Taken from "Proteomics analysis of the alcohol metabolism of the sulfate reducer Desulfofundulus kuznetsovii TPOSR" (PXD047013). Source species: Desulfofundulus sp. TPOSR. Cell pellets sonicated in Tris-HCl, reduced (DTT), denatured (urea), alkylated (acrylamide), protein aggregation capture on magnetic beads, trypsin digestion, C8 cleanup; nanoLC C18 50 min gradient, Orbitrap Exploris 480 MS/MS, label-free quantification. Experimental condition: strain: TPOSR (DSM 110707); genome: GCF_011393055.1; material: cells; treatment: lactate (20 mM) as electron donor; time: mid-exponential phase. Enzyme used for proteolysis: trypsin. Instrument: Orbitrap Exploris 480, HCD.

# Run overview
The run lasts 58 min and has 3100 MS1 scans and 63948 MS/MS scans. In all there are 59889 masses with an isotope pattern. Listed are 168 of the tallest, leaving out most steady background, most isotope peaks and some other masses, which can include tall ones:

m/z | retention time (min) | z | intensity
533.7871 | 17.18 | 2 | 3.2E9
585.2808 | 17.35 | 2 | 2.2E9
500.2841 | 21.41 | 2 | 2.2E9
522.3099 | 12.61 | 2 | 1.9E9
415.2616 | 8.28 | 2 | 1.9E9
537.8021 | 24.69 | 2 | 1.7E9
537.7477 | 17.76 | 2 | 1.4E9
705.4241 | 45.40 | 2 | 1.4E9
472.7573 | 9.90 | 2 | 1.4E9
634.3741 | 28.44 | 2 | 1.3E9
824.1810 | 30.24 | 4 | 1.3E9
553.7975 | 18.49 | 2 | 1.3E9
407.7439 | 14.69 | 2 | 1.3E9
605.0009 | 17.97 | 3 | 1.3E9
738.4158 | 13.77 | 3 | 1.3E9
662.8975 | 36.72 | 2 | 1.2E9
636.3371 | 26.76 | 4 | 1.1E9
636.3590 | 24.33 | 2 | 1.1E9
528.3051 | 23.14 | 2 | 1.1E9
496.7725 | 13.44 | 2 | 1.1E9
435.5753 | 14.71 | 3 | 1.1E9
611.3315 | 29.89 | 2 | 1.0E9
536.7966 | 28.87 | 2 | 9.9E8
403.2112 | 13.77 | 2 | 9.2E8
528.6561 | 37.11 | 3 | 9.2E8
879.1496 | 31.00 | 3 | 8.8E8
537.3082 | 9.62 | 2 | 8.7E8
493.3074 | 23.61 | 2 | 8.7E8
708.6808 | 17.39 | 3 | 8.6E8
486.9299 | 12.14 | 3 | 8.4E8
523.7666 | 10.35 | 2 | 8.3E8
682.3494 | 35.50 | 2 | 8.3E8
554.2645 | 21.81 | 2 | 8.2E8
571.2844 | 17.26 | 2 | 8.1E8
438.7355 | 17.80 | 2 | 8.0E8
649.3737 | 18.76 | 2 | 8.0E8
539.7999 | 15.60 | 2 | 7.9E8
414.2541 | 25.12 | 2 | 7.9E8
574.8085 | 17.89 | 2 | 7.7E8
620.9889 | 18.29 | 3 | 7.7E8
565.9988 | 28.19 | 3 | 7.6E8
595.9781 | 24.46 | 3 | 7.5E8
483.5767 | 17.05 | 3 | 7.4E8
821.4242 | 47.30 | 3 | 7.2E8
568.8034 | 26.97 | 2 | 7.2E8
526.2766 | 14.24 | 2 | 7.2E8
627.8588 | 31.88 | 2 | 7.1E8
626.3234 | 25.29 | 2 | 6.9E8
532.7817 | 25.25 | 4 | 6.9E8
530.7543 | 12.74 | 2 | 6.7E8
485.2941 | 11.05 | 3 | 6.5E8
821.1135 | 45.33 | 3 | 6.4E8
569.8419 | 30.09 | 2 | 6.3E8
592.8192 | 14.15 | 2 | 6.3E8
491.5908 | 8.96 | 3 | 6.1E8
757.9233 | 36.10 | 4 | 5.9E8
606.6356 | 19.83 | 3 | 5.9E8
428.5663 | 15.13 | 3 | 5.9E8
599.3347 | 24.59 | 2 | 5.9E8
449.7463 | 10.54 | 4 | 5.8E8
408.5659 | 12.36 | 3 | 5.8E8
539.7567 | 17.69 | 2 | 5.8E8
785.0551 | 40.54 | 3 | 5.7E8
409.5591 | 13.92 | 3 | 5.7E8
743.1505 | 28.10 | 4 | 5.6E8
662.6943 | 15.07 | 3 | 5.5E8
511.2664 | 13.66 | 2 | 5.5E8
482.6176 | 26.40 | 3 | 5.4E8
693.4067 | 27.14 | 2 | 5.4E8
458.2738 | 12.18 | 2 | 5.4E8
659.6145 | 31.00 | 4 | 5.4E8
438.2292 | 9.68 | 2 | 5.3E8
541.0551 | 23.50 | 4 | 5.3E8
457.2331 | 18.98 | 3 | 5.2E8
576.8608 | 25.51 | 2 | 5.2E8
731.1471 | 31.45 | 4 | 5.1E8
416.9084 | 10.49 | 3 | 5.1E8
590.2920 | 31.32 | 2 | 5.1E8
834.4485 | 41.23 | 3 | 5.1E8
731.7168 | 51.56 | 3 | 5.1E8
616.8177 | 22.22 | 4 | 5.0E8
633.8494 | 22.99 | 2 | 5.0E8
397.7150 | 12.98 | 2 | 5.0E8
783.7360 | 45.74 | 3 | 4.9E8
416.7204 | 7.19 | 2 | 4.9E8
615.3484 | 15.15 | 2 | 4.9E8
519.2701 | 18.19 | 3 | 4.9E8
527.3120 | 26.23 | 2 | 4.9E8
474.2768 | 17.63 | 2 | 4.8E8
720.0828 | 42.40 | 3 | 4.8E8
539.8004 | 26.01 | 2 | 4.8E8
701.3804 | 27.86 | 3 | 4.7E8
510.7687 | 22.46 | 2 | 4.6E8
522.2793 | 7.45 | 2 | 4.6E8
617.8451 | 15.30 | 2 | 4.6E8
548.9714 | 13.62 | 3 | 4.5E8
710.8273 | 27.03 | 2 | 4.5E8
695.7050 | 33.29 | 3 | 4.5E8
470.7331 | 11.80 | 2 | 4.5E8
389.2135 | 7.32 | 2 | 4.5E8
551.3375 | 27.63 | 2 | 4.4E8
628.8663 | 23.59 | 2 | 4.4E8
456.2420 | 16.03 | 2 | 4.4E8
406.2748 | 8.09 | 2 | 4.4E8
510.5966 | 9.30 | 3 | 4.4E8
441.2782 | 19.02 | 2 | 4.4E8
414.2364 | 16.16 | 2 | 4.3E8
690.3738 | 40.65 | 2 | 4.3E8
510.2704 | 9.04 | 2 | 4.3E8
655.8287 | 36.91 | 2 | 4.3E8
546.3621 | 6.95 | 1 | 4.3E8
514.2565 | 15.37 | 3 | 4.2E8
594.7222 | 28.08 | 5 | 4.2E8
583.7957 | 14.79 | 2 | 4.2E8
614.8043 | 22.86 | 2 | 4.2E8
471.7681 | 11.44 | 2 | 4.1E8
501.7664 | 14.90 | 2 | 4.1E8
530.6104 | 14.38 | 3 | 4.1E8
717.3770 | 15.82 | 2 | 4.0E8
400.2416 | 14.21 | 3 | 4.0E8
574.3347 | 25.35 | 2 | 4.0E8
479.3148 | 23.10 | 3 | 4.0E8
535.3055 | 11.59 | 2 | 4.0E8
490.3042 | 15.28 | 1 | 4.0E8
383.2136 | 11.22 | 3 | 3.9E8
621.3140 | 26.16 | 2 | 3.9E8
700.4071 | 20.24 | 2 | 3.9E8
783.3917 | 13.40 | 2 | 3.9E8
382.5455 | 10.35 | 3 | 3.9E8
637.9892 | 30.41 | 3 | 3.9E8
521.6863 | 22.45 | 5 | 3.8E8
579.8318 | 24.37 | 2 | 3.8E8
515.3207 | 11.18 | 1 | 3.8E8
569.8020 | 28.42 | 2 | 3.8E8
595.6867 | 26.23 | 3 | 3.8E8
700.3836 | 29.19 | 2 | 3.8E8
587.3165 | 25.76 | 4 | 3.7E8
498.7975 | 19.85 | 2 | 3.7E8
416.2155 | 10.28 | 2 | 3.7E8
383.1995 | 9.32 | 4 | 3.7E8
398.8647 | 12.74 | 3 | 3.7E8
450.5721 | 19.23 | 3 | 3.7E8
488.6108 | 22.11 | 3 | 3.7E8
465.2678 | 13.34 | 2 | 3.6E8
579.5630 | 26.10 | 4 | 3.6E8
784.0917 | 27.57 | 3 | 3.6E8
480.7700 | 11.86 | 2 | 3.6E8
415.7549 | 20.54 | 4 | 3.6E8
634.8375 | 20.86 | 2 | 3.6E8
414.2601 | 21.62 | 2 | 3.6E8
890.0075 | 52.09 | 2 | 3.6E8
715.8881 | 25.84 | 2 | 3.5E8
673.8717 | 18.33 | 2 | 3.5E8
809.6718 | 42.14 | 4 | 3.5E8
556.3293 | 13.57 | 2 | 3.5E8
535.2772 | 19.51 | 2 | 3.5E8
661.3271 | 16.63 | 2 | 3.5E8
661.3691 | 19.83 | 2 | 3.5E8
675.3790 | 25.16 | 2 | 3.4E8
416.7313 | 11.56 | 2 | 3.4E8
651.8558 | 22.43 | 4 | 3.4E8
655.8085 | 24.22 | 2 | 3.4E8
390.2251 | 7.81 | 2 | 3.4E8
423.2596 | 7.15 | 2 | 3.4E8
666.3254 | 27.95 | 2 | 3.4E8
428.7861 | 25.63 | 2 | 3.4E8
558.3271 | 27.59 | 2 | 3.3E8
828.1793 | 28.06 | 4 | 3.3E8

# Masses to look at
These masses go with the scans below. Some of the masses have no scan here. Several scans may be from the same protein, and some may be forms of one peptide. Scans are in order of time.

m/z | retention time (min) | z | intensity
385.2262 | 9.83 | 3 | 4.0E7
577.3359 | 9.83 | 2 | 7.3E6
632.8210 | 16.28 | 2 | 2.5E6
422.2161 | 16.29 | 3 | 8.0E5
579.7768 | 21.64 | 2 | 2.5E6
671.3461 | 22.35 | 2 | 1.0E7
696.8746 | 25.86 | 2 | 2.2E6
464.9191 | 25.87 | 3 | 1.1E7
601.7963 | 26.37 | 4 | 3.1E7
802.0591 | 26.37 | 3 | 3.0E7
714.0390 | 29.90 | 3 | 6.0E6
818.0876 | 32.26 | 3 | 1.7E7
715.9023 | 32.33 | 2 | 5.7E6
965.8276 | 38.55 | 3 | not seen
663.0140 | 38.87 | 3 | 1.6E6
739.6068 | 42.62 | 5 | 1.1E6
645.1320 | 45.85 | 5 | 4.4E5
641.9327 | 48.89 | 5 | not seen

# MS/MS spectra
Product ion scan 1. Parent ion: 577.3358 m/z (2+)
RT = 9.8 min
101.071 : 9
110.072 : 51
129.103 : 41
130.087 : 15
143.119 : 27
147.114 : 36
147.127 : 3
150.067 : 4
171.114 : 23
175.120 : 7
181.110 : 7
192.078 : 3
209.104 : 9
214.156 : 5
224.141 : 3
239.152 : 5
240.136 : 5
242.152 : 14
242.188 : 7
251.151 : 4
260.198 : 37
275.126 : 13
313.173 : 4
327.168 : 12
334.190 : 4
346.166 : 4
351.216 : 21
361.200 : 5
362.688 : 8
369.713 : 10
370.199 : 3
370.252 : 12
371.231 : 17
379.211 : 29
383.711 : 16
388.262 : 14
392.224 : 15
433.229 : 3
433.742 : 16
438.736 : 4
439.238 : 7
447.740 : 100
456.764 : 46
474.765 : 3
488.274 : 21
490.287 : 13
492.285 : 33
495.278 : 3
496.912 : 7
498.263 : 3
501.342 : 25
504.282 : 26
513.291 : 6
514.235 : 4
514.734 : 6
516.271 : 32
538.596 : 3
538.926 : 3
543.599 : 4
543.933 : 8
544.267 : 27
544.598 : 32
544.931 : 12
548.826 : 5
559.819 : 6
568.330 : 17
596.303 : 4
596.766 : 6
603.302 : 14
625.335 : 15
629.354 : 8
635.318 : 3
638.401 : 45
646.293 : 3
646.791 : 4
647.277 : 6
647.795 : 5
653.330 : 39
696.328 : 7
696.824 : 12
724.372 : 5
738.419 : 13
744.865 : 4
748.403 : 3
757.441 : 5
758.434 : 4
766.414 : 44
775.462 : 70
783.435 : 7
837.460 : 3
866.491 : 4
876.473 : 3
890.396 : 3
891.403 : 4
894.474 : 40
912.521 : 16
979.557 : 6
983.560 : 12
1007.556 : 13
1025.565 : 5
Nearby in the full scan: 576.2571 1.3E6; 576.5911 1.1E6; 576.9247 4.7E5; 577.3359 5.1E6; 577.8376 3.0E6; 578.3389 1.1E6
Assignment: GLAHHHLQLK
Match probability: 99%
From: Formate dehydrogenase (NADP) alpha subunit (SAMN02745219_03250, A0A1M6LVE9, Desulfofundulus thermosubterraneus)
What each peak is: 101.07 [immonium Q], 110.07 [immonium H], 129.10 [y1-H2O], 130.09 [y1-NH3], 143.12 [a2], 147.11 [y1], 171.11 [b2], 181.11 [AH-CO internal], 209.10 [AH internal], 214.16 [a3], 224.14 [b3-H2O], 242.15 [b3], 242.19 [y2-H2O], 251.15 [HL internal], 260.20 [y2], 275.13 [HH internal], 327.17 [b6²⁺], 346.17 [AHH internal], 351.22 [a4], 361.20 [b4-H2O], 371.23 [y3-NH3], 379.21 [b4], 383.71 [b7²⁺], 388.26 [y3], 438.74 [b8-H2O²⁺], 447.74 [b8²⁺], 456.76 [y7²⁺], 488.27 [a5], 492.29 [y8²⁺], 495.28 [b9-H2O²⁺], 498.26 [b5-H2O], 501.34 [y4], 504.28 [b9²⁺], 516.27 [b5], 548.83 [y9²⁺], 568.33 [precursor-H2O²⁺], 625.34 [a6], 635.32 [b6-H2O], 638.40 [y5], 653.33 [b6], 738.42 [a7], 748.40 [b7-H2O], 758.43 [y6-NH3], 766.41 [b7], 775.46 [y6], 894.47 [b8], 912.52 [y7], 979.56 [a9], 983.56 [y8], 1007.56 [b9]

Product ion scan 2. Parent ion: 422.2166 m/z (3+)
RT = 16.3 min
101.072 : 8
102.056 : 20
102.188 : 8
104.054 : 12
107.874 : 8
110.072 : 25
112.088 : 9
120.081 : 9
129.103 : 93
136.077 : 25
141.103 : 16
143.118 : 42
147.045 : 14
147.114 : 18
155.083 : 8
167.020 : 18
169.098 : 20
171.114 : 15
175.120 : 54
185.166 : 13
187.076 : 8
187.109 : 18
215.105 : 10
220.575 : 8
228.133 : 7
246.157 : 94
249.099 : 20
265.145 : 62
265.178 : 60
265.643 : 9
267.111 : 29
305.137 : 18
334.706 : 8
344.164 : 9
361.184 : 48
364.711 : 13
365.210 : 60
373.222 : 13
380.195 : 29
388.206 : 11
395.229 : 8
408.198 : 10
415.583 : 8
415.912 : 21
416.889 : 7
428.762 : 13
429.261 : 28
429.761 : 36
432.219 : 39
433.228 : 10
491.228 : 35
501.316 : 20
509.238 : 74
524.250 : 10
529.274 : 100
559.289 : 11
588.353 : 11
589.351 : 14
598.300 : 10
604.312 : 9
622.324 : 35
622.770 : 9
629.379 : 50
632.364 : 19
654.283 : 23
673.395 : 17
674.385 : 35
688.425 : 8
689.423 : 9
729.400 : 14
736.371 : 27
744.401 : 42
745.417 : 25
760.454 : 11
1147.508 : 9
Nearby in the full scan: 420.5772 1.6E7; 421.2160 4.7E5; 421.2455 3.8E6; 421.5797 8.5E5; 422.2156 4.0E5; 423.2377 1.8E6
Assignment: EHLEINPADAR
Match probability: 99%
From: Formate dehydrogenase (NADP) alpha subunit (SAMN02745219_03250, A0A1M6LVE9, Desulfofundulus thermosubterraneus)
What each peak is: 102.06 [a1], 110.07 [immonium H], 112.09 [immonium R-NH3], 141.10 [PA-CO internal], 169.10 [PA internal], 175.12 [y1], 246.16 [y2], 249.10 [b2-H2O], 265.15 [y5²⁺], 267.11 [b2], 344.16 [y3-NH3], 361.18 [y3], 380.20 [b3], 432.22 [y4], 491.23 [b4-H2O], 509.24 [b4], 529.27 [y5], 559.29 [y10-H2O²⁺], 604.31 [b5-H2O], 622.32 [b5], 736.37 [b6]

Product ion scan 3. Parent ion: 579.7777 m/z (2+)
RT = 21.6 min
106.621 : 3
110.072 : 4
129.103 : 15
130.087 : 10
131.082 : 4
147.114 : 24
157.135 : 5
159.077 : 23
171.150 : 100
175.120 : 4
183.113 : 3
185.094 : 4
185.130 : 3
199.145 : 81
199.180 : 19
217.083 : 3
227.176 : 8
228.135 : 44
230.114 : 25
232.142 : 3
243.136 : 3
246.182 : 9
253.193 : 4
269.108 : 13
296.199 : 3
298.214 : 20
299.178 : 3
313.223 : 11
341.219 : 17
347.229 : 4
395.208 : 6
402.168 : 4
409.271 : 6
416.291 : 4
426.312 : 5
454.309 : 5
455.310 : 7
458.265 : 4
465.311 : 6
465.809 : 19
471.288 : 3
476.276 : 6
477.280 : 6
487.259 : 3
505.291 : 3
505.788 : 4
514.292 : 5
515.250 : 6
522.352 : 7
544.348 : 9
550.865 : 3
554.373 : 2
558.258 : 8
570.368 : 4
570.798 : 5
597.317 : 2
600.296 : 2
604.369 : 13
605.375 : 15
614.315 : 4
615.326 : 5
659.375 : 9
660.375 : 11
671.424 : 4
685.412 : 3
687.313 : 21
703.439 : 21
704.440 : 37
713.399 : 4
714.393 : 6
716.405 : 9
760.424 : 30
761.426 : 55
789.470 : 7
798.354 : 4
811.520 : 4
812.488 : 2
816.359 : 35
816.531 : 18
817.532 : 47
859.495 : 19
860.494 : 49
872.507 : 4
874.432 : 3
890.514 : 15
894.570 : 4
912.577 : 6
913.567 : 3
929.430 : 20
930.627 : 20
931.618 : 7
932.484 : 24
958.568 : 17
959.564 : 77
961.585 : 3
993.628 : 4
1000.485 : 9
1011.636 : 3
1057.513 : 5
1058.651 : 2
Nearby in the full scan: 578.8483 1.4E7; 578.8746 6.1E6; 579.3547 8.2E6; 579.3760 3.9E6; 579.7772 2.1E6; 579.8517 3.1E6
Assignment: TGALEEYYGR
Match probability: 90%
From: Formate dehydrogenase (NADP) alpha subunit (SAMN02745219_03250, A0A1M6LVE9, Desulfofundulus thermosubterraneus)
What each peak is: 131.08 [a2], 159.08 [b2], 175.12 [y1], 230.11 [b3], 232.14 [y2], 395.21 [y3], 687.31 [y5], 798.35 [y6-H2O], 816.36 [y6], 929.43 [y7], 1000.49 [y8], 1057.51 [y9]
Apparently also in the isolation window: GGLLLVKETVK/2 at m/z 578.87, with 147.11 [y1], 228.14 [b3], 246.18 [y2], 341.22 [b4], 347.23 [y3], 454.31 [b5], 476.28 [y4], 604.37 [y5], 703.44 [y6]

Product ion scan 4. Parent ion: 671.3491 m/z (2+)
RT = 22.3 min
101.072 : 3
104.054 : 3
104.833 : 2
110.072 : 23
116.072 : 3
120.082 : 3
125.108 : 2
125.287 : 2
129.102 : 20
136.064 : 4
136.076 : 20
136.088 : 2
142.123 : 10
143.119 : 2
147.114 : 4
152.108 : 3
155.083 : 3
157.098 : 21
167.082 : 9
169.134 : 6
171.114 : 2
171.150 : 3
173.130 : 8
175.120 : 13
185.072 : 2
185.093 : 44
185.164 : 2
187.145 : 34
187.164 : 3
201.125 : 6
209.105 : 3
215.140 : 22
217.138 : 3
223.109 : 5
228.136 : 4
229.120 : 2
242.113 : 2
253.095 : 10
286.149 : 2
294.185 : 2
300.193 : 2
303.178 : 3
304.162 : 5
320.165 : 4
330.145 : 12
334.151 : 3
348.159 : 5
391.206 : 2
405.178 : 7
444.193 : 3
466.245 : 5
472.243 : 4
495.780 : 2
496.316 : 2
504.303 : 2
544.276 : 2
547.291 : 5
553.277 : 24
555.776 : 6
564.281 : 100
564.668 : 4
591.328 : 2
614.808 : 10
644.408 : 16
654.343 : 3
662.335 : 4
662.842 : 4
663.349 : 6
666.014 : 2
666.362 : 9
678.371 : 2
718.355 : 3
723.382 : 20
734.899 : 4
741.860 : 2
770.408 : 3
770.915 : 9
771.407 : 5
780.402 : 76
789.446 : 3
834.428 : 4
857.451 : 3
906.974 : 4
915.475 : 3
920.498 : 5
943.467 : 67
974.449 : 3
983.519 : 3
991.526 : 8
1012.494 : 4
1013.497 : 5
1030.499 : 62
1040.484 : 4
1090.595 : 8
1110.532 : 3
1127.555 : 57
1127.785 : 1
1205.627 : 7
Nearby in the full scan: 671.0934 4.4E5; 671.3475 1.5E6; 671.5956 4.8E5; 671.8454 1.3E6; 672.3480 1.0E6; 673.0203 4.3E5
Assignment: LTPSYGGISYQR
Match probability: 99%
From: Formate dehydrogenase (NADP) alpha subunit (SAMN02745219_03250, A0A1M6LVE9, Desulfofundulus thermosubterraneus)
What each peak is: 101.07 [immonium Q], 136.08 [immonium Y], 143.12 [GI-CO internal], 157.10 [PS-CO internal], 167.08 [PS-H2O internal], 171.11 [GI internal], 173.13 [IS-CO internal], 175.12 [y1], 185.09 [PS internal], 187.15 [a2], 201.13 [IS internal], 215.14 [b2], 228.14 [GGI internal], 286.15 [y2-NH3], 294.19 [b3-H2O], 303.18 [y2], 330.15 [PSY-H2O internal], 348.16 [PSY internal], 405.18 [PSYG internal], 466.25 [y3], 472.24 [y8²⁺], 544.28 [b5-H2O], 553.28 [y4], 564.28 [y10²⁺], 614.81 [y11²⁺], 662.34 [precursor-H2O²⁺], 662.84 [precursor-NH3²⁺], 663.35 [precursor-NH3²⁺ M+1], 666.36 [y5], 723.38 [y6], 771.41 [b8-H2O], 780.40 [y7], 943.47 [y8], 1012.49 [y9-H2O], 1013.50 [y9-H2O M+1], 1030.50 [y9], 1110.53 [y10-NH3], 1127.56 [y10]

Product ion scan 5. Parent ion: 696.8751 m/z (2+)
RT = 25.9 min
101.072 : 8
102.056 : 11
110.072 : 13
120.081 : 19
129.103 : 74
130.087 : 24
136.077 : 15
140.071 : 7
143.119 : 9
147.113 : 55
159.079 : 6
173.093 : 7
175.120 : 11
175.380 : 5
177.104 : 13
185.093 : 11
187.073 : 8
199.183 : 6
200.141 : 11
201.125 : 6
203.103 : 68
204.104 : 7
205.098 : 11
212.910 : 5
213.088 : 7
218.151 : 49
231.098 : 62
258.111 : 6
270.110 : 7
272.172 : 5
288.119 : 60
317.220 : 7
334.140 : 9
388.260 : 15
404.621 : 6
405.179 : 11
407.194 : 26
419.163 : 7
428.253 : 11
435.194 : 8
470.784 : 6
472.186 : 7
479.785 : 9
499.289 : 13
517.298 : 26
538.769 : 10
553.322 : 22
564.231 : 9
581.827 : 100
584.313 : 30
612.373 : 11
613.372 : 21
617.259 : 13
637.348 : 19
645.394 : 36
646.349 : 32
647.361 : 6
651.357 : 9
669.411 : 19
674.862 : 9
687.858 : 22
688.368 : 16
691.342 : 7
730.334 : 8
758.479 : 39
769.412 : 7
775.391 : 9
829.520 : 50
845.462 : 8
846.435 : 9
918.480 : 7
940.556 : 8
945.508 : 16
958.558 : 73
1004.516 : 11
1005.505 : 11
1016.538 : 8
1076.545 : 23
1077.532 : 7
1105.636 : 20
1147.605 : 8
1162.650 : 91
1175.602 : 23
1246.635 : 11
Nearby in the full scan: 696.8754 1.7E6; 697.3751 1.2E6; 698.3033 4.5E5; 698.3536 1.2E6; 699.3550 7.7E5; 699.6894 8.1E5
Assignment: TEGFEALKEAVAK
Match probability: 99%
From: Formate dehydrogenase (NADP) alpha subunit (SAMN02745219_03250, A0A1M6LVE9, Desulfofundulus thermosubterraneus)
What each peak is: 102.06 [immonium E], 120.08 [immonium F], 129.10 [y1-H2O], 130.09 [y1-NH3], 147.11 [y1], 159.08 [EG-CO internal], 177.10 [GF-CO internal], 187.07 [EG internal], 200.14 [y2-H2O], 201.13 [y2-NH3], 203.10 [a2], 205.10 [GF internal], 213.09 [b2-H2O], 218.15 [y2], 231.10 [b2], 270.11 [b3-H2O], 288.12 [b3], 317.22 [y3], 334.14 [EGF internal], 388.26 [y4], 405.18 [GFEA internal], 407.19 [a4], 428.25 [KEAV internal], 435.19 [b4], 470.78 [y9-H2O²⁺], 479.79 [y9²⁺], 499.29 [y5-H2O], 517.30 [y5], 538.77 [b10²⁺], 553.32 [y10²⁺], 564.23 [b5], 581.83 [y11²⁺], 617.26 [b6-H2O], 637.35 [y12-H2O²⁺], 645.39 [y6], 646.35 [y12²⁺], 687.86 [precursor-H2O²⁺], 688.37 [precursor-NH3²⁺], 730.33 [b7-H2O], 758.48 [y7], 829.52 [y8], 940.56 [y9-H2O], 958.56 [y9], 1005.51 [b9], 1076.55 [b10], 1105.64 [y10], 1147.61 [a11], 1162.65 [y11], 1175.60 [b11], 1246.64 [b12]

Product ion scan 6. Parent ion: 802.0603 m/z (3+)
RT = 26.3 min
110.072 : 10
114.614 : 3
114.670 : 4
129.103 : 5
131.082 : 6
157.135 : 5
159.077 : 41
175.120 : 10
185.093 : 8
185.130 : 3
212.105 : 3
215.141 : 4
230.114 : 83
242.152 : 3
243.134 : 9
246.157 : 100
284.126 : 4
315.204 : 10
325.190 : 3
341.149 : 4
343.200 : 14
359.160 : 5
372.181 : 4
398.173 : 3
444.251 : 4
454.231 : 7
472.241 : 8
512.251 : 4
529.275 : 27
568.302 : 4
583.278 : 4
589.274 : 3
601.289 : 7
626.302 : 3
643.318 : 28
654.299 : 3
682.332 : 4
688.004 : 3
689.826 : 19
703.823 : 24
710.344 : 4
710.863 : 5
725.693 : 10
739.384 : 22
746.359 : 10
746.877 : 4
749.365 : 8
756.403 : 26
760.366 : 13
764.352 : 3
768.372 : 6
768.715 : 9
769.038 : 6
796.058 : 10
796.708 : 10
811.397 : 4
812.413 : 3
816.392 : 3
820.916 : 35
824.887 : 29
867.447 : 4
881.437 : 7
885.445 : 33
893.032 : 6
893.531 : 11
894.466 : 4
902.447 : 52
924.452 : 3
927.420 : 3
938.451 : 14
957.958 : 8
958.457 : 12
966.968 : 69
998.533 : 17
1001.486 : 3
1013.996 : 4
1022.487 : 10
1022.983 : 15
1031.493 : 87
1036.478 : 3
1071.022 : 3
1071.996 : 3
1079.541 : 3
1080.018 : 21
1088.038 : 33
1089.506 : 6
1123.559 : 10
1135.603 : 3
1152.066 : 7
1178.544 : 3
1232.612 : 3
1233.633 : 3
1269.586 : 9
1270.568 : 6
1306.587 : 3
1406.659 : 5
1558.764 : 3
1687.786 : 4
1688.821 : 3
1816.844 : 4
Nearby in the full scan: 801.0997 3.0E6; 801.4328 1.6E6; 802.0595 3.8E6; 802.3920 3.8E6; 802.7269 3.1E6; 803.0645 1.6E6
Relative to scan 2, the neutral mass is about 1139.53 Da heavier. The peaks in common include scan 2's y1, y2 and y5. Moved by the same mass: that scan's b2 to 1406.66 (b12 here).
Assignment: TGALEEYYGREHLEINPADAR
Match probability: 99%
From: Formate dehydrogenase (NADP) alpha subunit (SAMN02745219_03250, A0A1M6LVE9, Desulfofundulus thermosubterraneus)
What each peak is: 110.07 [immonium H], 131.08 [a2], 157.14 [AL-CO internal], 159.08 [b2], 175.12 [y1], 185.13 [AL internal], 212.11 [b3-H2O], 215.14 [LE-CO internal], 230.11 [b3], 242.15 [GAL internal], 243.13 [LE internal], 246.16 [y2], 284.13 [PAD internal], 315.20 [a4], 325.19 [b4-H2O], 343.20 [b4], 372.18 [LEE internal], 444.25 [a5], 454.23 [b5-H2O], 472.24 [b5], 512.25 [y5-NH3], 529.28 [y5], 568.30 [y10²⁺], 583.28 [b6-H2O], 601.29 [b6], 643.32 [y6], 703.82 [b12²⁺], 710.86 [y12²⁺], 725.69 [y18³⁺], 739.38 [y13²⁺], 756.40 [y7], 760.37 [b13²⁺], 764.35 [b7], 796.06 [precursor-H2O³⁺], 820.92 [y14²⁺], 824.89 [b14²⁺], 867.45 [y8-H2O], 881.44 [b15²⁺], 885.45 [y8], 902.45 [y15²⁺], 927.42 [b8], 938.45 [b16²⁺], 957.96 [y16-H2O²⁺], 958.46 [y16-NH3²⁺], 966.97 [y16²⁺], 998.53 [y9], 1014.00 [b18-NH3²⁺], 1022.49 [b18²⁺], 1022.98 [y17-NH3²⁺], 1031.49 [y17²⁺], 1080.02 [b19²⁺], 1088.04 [y18²⁺], 1123.56 [y19²⁺], 1135.60 [y10], 1152.07 [y20²⁺], 1269.59 [b11], 1406.66 [b12]

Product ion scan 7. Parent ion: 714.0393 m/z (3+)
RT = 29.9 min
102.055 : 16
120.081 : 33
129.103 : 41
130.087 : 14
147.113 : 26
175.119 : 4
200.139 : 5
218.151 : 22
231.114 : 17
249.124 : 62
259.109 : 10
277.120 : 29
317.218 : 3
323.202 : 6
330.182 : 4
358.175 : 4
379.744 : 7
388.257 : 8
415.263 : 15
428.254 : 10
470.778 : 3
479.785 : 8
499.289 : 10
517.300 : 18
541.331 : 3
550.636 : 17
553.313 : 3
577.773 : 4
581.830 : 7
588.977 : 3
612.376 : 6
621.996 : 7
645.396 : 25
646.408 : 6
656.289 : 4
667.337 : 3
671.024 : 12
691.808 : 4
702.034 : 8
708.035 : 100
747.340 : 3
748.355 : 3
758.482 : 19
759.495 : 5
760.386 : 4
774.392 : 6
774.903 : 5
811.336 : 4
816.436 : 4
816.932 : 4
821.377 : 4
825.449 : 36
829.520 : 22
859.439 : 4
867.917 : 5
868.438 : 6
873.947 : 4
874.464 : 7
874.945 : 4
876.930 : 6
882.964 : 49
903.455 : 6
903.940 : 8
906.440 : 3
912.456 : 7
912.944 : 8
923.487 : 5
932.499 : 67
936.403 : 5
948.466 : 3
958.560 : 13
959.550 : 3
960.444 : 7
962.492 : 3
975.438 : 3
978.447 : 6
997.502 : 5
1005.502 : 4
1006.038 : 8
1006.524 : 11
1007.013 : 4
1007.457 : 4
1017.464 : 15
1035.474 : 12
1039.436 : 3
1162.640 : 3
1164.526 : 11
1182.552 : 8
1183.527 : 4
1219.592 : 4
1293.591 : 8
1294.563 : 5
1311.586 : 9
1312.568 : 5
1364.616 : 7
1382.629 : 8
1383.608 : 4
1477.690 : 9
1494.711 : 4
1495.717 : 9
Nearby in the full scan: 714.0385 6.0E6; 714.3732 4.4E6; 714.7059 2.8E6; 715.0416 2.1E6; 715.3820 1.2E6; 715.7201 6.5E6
Against scan 5, the neutral mass is about 747.36 Da heavier. Shared peaks include scan 5's y5, y6, y7, y8, y9, y9²⁺, y10²⁺ and y11²⁺. Shifted by that mass, divided by the ion's charge: scan 5's b3 to 1035.47 (b9 here), b4 to 1182.55 (b10 here), b5 to 1311.59 (b11 here), b10²⁺ to 912.46 (b16²⁺ here).
Assignment: EFVDTRTEGFEALKEAVAK
Match probability: 99%
From: Formate dehydrogenase (NADP) alpha subunit (SAMN02745219_03250, A0A1M6LVE9, Desulfofundulus thermosubterraneus)
What each peak is: 102.06 [a1], 120.08 [immonium F], 129.10 [y1-H2O], 130.09 [y1-NH3], 147.11 [y1], 200.14 [y2-H2O], 218.15 [y2], 249.12 [a2], 259.11 [b2-H2O], 277.12 [b2], 317.22 [y3], 323.20 [y6²⁺], 358.18 [b3-H2O], 379.74 [y7²⁺], 388.26 [y4], 415.26 [y8²⁺], 428.25 [KEAV internal], 470.78 [y9-H2O²⁺], 479.79 [y9²⁺], 499.29 [y5-H2O], 517.30 [y5], 553.31 [y10²⁺], 581.83 [y11²⁺], 588.98 [y16³⁺], 645.40 [y6], 671.02 [y18³⁺], 708.04 [precursor-H2O³⁺], 758.48 [y7], 816.93 [y15-NH3²⁺], 825.45 [y15²⁺], 829.52 [y8], 867.92 [b15-H2O²⁺], 876.93 [b15²⁺], 882.96 [y16²⁺], 903.94 [b16-NH3²⁺], 912.46 [b16²⁺], 923.49 [y17-H2O²⁺], 932.50 [y17²⁺], 958.56 [y9], 960.44 [b8-H2O], 997.50 [b18²⁺], 1006.04 [y18²⁺], 1017.46 [b9-H2O], 1035.47 [b9], 1164.53 [b10-H2O], 1182.55 [b10], 1293.59 [b11-H2O], 1294.56 [b11-NH3], 1311.59 [b11], 1364.62 [b12-H2O], 1382.63 [b12], 1477.69 [b13-H2O], 1495.72 [b13]

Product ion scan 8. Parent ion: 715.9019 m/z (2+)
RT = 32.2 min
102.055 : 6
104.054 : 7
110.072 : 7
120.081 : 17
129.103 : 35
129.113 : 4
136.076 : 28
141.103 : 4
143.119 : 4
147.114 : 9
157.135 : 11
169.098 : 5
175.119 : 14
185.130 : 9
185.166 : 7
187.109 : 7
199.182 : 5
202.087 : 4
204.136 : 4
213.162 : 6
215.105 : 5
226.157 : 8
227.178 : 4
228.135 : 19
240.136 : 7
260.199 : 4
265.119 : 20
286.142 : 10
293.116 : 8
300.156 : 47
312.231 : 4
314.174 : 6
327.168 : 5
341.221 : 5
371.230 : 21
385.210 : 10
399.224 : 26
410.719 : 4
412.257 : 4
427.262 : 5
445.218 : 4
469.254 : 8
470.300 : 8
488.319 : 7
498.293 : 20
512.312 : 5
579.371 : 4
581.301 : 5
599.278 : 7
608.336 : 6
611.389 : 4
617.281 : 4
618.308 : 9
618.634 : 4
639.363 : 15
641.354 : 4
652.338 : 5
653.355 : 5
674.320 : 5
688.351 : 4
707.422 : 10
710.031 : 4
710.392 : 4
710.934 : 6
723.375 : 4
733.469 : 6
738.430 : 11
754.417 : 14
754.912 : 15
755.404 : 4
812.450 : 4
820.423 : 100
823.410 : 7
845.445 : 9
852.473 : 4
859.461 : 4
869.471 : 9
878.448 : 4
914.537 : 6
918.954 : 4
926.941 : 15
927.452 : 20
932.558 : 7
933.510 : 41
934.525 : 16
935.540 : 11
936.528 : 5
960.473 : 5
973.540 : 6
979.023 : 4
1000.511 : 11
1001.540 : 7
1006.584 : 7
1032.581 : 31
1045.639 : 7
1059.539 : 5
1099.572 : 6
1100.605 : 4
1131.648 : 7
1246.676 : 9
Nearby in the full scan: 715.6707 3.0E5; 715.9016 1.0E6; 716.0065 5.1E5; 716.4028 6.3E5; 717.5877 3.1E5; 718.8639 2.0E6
Assignment: LADVVLPAASFAEK
Match probability: 99%
From: Formate dehydrogenase (NADP) alpha subunit (SAMN02745219_03250, A0A1M6LVE9, Desulfofundulus thermosubterraneus)
What each peak is: 102.06 [immonium E], 120.08 [immonium F], 129.10 [y1-H2O], 147.11 [y1], 157.14 [a2], 185.13 [b2], 240.14 [PAA internal], 286.14 [ADV internal], 300.16 [b3], 312.23 [VVL internal], 314.17 [DVV internal], 327.17 [PAAS internal], 371.23 [a4], 385.21 [ADVV internal], 399.22 [b4], 410.72 [y8²⁺], 470.30 [a5], 498.29 [b5], 581.30 [y5], 611.39 [b6], 652.34 [y6], 723.38 [y7], 820.42 [y8], 933.51 [y9], 1032.58 [y10], 1131.65 [y11], 1246.68 [y12]

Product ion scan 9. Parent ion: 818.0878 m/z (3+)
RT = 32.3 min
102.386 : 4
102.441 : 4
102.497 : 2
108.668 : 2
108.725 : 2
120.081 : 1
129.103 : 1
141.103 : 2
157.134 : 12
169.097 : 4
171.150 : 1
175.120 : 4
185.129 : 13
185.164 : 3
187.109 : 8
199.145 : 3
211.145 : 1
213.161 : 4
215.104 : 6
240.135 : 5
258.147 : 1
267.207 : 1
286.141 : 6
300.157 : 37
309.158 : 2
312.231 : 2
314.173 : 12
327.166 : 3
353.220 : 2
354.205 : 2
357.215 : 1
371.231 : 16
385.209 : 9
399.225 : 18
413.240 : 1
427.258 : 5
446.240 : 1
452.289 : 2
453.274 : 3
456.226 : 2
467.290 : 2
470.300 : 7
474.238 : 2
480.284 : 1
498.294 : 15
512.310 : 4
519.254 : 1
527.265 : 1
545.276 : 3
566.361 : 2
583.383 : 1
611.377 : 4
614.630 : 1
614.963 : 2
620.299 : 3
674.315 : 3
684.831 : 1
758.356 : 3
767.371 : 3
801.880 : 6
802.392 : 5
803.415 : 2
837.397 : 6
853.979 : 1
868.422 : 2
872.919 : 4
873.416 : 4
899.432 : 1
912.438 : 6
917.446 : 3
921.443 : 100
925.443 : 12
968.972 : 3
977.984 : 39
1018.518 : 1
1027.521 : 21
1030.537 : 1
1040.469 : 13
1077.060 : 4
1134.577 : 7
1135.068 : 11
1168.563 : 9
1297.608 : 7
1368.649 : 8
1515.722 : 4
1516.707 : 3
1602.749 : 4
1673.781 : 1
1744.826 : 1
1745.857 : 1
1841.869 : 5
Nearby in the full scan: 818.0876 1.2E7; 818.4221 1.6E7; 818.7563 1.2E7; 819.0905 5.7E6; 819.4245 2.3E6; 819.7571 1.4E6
Relative to scan 8, this peptide measures about 1021.45 Da heavier. The peaks in common include that scan's b2, b3, b4, b5 and b6. Shifted by that mass: scan 8's y1 to 1168.56 (y10 here), y5 to 1602.75 (y14 here), y6 to 1673.78 (y15 here), y7 to 1744.83 (y16 here), y8 to 1841.87 (y17 here).
Assignment: LADVVLPAASFAEKDGTFTNTER
Match probability: 99%
From: Formate dehydrogenase (NADP) alpha subunit (SAMN02745219_03250, A0A1M6LVE9, Desulfofundulus thermosubterraneus)
What each peak is: 120.08 [immonium F], 141.10 [PA-CO internal], 157.13 [a2], 169.10 [PA internal], 171.15 [VV-CO internal], 175.12 [y1], 185.13 [b2], 185.16 [VL-CO internal], 187.11 [DV-CO internal], 199.15 [VV internal], 211.15 [LP internal], 213.16 [VL internal], 215.10 [DV internal], 240.14 [PAA internal], 258.15 [EK internal], 286.14 [ADV internal], 300.16 [b3], 312.23 [VVL internal], 314.17 [DVV internal], 327.17 [PAAS internal], 353.22 [LPAA internal], 371.23 [a4], 385.21 [ADVV internal], 399.23 [b4], 427.26 [DVVL internal], 470.30 [a5], 474.24 [PAASF internal], 480.28 [b5-H2O], 498.29 [b5], 519.25 [y4], 545.28 [PAASFA internal], 583.38 [a6], 611.38 [b6], 620.30 [y5], 684.83 [y12²⁺], 758.36 [y13²⁺], 767.37 [y6], 801.88 [y14²⁺], 837.40 [y15²⁺], 868.42 [y7], 872.92 [y16²⁺], 873.42 [y16²⁺ M+1], 912.44 [y17-H2O²⁺], 921.44 [y17²⁺], 925.44 [y8], 968.97 [y18-H2O²⁺], 977.98 [y18²⁺], 1018.52 [y19-H2O²⁺], 1027.52 [y19²⁺], 1040.47 [y9], 1077.06 [y20²⁺], 1134.58 [y21²⁺], 1168.56 [y10], 1297.61 [y11], 1368.65 [y12], 1515.72 [y13], 1602.75 [y14], 1673.78 [y15], 1744.83 [y16], 1841.87 [y17]

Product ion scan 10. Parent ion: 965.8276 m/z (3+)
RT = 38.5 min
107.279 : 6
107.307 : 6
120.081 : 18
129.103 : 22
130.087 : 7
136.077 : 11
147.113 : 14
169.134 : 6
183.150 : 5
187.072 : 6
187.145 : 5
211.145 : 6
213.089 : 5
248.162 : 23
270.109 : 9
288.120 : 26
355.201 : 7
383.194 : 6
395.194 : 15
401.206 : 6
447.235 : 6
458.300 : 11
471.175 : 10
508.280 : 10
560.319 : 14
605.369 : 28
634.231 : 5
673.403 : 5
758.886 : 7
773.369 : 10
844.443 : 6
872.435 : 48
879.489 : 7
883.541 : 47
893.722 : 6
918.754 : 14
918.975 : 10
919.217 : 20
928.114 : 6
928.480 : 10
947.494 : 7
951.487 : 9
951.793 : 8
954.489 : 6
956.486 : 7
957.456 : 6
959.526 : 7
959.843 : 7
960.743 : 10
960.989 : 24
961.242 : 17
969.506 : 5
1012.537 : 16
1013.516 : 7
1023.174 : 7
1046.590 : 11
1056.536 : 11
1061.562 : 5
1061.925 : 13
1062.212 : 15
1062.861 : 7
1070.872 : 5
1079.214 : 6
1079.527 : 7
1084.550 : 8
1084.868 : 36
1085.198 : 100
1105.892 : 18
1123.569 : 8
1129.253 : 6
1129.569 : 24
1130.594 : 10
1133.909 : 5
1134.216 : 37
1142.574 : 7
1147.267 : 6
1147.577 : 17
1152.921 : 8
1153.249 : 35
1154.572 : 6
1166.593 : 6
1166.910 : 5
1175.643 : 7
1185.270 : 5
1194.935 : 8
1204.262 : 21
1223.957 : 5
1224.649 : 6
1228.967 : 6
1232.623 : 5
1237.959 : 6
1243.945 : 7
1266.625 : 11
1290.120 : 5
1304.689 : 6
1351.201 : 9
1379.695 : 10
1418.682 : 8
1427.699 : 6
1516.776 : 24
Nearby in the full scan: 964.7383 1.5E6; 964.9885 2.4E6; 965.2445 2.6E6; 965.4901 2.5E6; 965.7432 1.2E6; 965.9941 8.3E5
Assignment: FHPVEYVPPAELPDEEYPLILNTGR
Match probability: 90%
From: Formate dehydrogenase (NADP) alpha subunit (SAMN02745219_03250, A0A1M6LVE9, Desulfofundulus thermosubterraneus)
What each peak is: 120.08 [immonium F], 136.08 [immonium Y], 395.19 [PPAE internal], 447.24 [y4], 471.18 [PDEE internal], 508.28 [PPAEL internal], 560.32 [y5], 673.40 [y6], 758.89 [y13²⁺], 773.37 [b6], 844.44 [a7], 872.44 [b7], 883.54 [y8], 951.49 [b8-H2O], 1012.54 [y18²⁺], 1046.59 [y9], 1175.64 [y10], 1266.63 [b11], 1304.69 [y11], 1379.70 [b12], 1516.78 [y13]

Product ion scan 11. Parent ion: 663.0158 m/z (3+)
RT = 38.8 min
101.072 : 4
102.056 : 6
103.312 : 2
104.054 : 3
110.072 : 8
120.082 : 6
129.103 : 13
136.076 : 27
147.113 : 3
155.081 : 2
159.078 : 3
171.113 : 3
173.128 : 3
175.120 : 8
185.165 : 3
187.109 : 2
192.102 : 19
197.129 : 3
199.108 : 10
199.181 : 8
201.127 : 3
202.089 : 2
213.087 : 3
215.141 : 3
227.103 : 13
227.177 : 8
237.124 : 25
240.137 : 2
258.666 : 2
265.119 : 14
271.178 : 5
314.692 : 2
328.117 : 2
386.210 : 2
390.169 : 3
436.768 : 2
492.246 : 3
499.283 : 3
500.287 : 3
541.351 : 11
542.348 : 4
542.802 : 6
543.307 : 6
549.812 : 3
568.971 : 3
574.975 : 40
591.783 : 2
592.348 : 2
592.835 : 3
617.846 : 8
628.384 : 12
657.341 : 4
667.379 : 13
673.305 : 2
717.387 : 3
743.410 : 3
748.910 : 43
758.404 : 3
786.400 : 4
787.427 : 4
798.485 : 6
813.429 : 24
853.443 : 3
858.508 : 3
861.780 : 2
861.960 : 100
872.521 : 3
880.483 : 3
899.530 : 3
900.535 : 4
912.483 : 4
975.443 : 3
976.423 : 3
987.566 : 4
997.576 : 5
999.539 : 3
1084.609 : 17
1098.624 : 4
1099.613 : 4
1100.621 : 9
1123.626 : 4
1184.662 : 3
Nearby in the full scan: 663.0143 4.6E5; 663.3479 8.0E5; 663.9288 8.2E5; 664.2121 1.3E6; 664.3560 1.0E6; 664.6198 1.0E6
Assignment: YTPEYVAEITGISPGVIR with a sodium ion in place of a proton (+21.982 Da) (unlocalised)
Match probability: 90%
From: Formate dehydrogenase (NADP) alpha subunit (SAMN02745219_03250, A0A1M6LVE9, Desulfofundulus thermosubterraneus)
What each peak is: 102.06 [immonium E], 136.08 [immonium Y], 155.08 [PG internal], 159.08 [TG internal], 171.11 [VA internal], 175.12 [y1], 197.13 [IT-H2O internal], 199.11 [TP internal], 215.14 [IT internal], 227.10 [PE internal], 237.12 [a2], 265.12 [b2], 271.18 [y5²⁺], 314.69 [y6²⁺], 390.17 [PEY internal], 541.35 [y5], 574.98 [y16³⁺], 617.85 [y12²⁺], 628.38 [y6], 657.34 [precursor-NH3³⁺], 667.38 [y13²⁺], 748.91 [y14²⁺], 798.49 [y8], 813.43 [y15²⁺], 853.44 [y16-NH3²⁺], 861.96 [y16²⁺], 899.53 [y9], 912.48 [y17²⁺]

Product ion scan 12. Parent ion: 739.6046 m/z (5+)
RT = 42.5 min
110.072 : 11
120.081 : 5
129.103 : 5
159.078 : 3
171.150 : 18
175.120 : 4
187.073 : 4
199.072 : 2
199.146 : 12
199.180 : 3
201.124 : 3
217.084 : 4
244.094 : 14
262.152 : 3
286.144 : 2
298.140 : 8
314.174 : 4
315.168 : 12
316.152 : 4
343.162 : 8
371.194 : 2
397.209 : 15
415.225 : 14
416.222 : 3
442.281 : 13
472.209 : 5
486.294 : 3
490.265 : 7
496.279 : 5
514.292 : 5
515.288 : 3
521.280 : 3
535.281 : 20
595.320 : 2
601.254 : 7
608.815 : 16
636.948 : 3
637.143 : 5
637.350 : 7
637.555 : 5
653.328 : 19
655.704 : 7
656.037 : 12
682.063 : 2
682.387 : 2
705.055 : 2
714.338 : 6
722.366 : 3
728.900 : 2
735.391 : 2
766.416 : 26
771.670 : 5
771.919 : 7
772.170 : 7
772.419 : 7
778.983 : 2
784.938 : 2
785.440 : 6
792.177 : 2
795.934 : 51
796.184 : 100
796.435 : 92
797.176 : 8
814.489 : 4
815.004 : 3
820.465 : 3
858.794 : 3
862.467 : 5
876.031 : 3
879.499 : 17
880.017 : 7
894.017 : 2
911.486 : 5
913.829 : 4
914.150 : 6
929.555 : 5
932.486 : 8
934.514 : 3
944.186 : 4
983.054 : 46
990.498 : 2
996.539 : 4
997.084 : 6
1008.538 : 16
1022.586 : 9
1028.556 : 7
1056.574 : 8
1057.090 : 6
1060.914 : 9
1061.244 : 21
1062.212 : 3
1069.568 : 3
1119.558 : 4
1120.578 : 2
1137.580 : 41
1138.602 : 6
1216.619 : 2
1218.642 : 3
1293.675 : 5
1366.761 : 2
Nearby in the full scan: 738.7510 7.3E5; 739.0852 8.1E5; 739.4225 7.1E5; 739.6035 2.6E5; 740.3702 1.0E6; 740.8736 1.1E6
Assignment: VVDTVPPGVVFTSFHFPEVAINKLTNTARDPVAR
Match probability: 90%
From: Formate dehydrogenase (NADP) alpha subunit (SAMN02745219_03250, A0A1M6LVE9, Desulfofundulus thermosubterraneus)
What each peak is: 110.07 [immonium H], 120.08 [immonium F], 171.15 [a2], 175.12 [y1], 199.15 [b2], 262.15 [y7³⁺], 298.14 [VDT-H2O internal], 314.17 [b3], 316.15 [VDT internal], 397.21 [b4-H2O], 415.23 [b4], 442.28 [y4], 486.29 [a5], 496.28 [b5-H2O], 514.29 [b5], 655.70 [y18³⁺], 656.04 [y18³⁺ M+1], 784.94 [y14²⁺], 820.47 [y15²⁺], 934.51 [y17²⁺], 944.19 [y25³⁺], 983.05 [y18²⁺], 1028.56 [y28³⁺], 1056.57 [y19²⁺], 1060.91 [y29³⁺], 1061.24 [y29³⁺ M+1]

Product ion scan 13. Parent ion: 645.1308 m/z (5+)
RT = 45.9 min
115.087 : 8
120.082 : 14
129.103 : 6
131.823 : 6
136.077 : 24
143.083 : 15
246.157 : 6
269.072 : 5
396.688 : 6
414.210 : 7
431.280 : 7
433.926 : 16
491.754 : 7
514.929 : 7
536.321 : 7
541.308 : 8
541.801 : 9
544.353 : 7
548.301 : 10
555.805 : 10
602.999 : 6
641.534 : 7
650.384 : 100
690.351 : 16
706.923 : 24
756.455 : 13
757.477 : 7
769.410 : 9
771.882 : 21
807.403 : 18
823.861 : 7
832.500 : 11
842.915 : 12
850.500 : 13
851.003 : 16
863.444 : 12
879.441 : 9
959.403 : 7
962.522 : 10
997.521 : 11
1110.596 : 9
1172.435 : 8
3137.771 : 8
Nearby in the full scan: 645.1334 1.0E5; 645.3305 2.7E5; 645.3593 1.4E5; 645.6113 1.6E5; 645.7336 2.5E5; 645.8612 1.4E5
Assignment: AADGGLRDALGILDQAAAYGNM[+15.9949]VVTVDHVHR
Match probability: 90%
From: DNA-directed DNA polymerase (SAMN02745219_02095, A0A1M6HTT2, Desulfofundulus thermosubterraneus)
What each peak is: 115.09 [a2], 136.08 [immonium Y], 143.08 [b2], 414.21 [b9²⁺], 514.93 [y13³⁺], 548.30 [y4], 555.81 [b12²⁺], 641.53 [precursor-H2O⁵⁺], 690.35 [y12²⁺], 769.41 [b16²⁺], 771.88 [y13²⁺], 807.40 [y14²⁺], 842.92 [y15²⁺], 863.44 [y7], 962.52 [y8], 997.52 [b11], 1110.60 [b12]

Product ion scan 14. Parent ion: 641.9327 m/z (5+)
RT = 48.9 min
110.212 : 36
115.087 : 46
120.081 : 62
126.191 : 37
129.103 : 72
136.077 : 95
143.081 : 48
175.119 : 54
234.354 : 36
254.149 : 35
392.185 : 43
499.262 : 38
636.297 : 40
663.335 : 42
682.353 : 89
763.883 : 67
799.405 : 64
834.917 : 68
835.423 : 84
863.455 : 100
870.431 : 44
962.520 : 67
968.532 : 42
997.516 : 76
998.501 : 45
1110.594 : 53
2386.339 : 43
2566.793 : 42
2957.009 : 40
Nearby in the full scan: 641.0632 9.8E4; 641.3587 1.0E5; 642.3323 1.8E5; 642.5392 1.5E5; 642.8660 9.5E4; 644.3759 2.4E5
Against scan 13, the neutral mass is about 15.99 Da lighter. The peaks in common include that scan's b2, b11, b12, y7 and y8. Moved by the same mass, divided by the ion's charge: scan 13's y12²⁺ to 682.35, y13²⁺ to 763.88, y14²⁺ to 799.41, y15²⁺ to 834.92.
Assignment: AADGGLRDALGILDQAAAYGNMVVTVDHVHR
Match probability: 90%
From: DNA-directed DNA polymerase (SAMN02745219_02095, A0A1M6HTT2, Desulfofundulus thermosubterraneus)
What each peak is: 115.09 [a2], 136.08 [immonium Y], 143.08 [b2], 175.12 [y1], 499.26 [b11²⁺], 663.34 [y5], 682.35 [y12²⁺], 763.88 [y13²⁺], 799.41 [y14²⁺], 834.92 [y15²⁺], 835.42 [y15²⁺ M+1], 863.46 [y7], 870.43 [y16²⁺], 962.52 [y8], 997.52 [b11], 998.50 [b21-H2O²⁺], 1110.59 [b12]

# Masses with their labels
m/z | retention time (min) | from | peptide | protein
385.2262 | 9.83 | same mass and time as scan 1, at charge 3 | GLAHHHLQLK | Formate dehydrogenase (NADP) alpha subunit (A0A1M6LVE9)
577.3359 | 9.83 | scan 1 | GLAHHHLQLK | Formate dehydrogenase (NADP) alpha subunit (A0A1M6LVE9)
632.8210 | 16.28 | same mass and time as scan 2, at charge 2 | EHLEINPADAR | Formate dehydrogenase (NADP) alpha subunit (A0A1M6LVE9)
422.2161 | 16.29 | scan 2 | EHLEINPADAR | Formate dehydrogenase (NADP) alpha subunit (A0A1M6LVE9)
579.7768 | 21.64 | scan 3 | TGALEEYYGR | Formate dehydrogenase (NADP) alpha subunit (A0A1M6LVE9)
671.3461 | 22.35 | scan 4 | LTPSYGGISYQR | Formate dehydrogenase (NADP) alpha subunit (A0A1M6LVE9)
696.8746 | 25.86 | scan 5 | TEGFEALKEAVAK | Formate dehydrogenase (NADP) alpha subunit (A0A1M6LVE9)
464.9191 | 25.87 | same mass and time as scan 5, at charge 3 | TEGFEALKEAVAK | Formate dehydrogenase (NADP) alpha subunit (A0A1M6LVE9)
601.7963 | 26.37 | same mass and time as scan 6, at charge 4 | TGALEEYYGREHLEINPADAR | Formate dehydrogenase (NADP) alpha subunit (A0A1M6LVE9)
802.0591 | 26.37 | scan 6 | TGALEEYYGREHLEINPADAR | Formate dehydrogenase (NADP) alpha subunit (A0A1M6LVE9)
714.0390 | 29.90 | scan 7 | EFVDTRTEGFEALKEAVAK | Formate dehydrogenase (NADP) alpha subunit (A0A1M6LVE9)
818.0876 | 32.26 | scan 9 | LADVVLPAASFAEKDGTFTNTER | Formate dehydrogenase (NADP) alpha subunit (A0A1M6LVE9)
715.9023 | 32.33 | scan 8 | LADVVLPAASFAEK | Formate dehydrogenase (NADP) alpha subunit (A0A1M6LVE9)
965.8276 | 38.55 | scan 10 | FHPVEYVPPAELPDEEYPLILNTGR | Formate dehydrogenase (NADP) alpha subunit (A0A1M6LVE9)
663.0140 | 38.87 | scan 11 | YTPEYVAEITGISPGVIR with a sodium ion in place of a proton (+21.982 Da) (unlocalised) | Formate dehydrogenase (NADP) alpha subunit (A0A1M6LVE9)
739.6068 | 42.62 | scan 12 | VVDTVPPGVVFTSFHFPEVAINKLTNTARDPVAR | Formate dehydrogenase (NADP) alpha subunit (A0A1M6LVE9)
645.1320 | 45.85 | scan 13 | AADGGLRDALGILDQAAAYGNM[+15.9949]VVTVDHVHR | DNA-directed DNA polymerase (A0A1M6HTT2)
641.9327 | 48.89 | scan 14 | AADGGLRDALGILDQAAAYGNMVVTVDHVHR | DNA-directed DNA polymerase (A0A1M6HTT2)

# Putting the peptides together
- Scans 1, 2, 3, 4, 5, 6, 7, 8, 9, 10, 11 and 12: 12 peptides of Formate dehydrogenase (NADP) alpha subunit (SAMN02745219_03250, A0A1M6LVE9, Desulfofundulus thermosubterraneus). These scans cover residues 54-63, 87-123, 282-304, 352-363, 396-420, 434-454 and 479-512 of its 527 residues.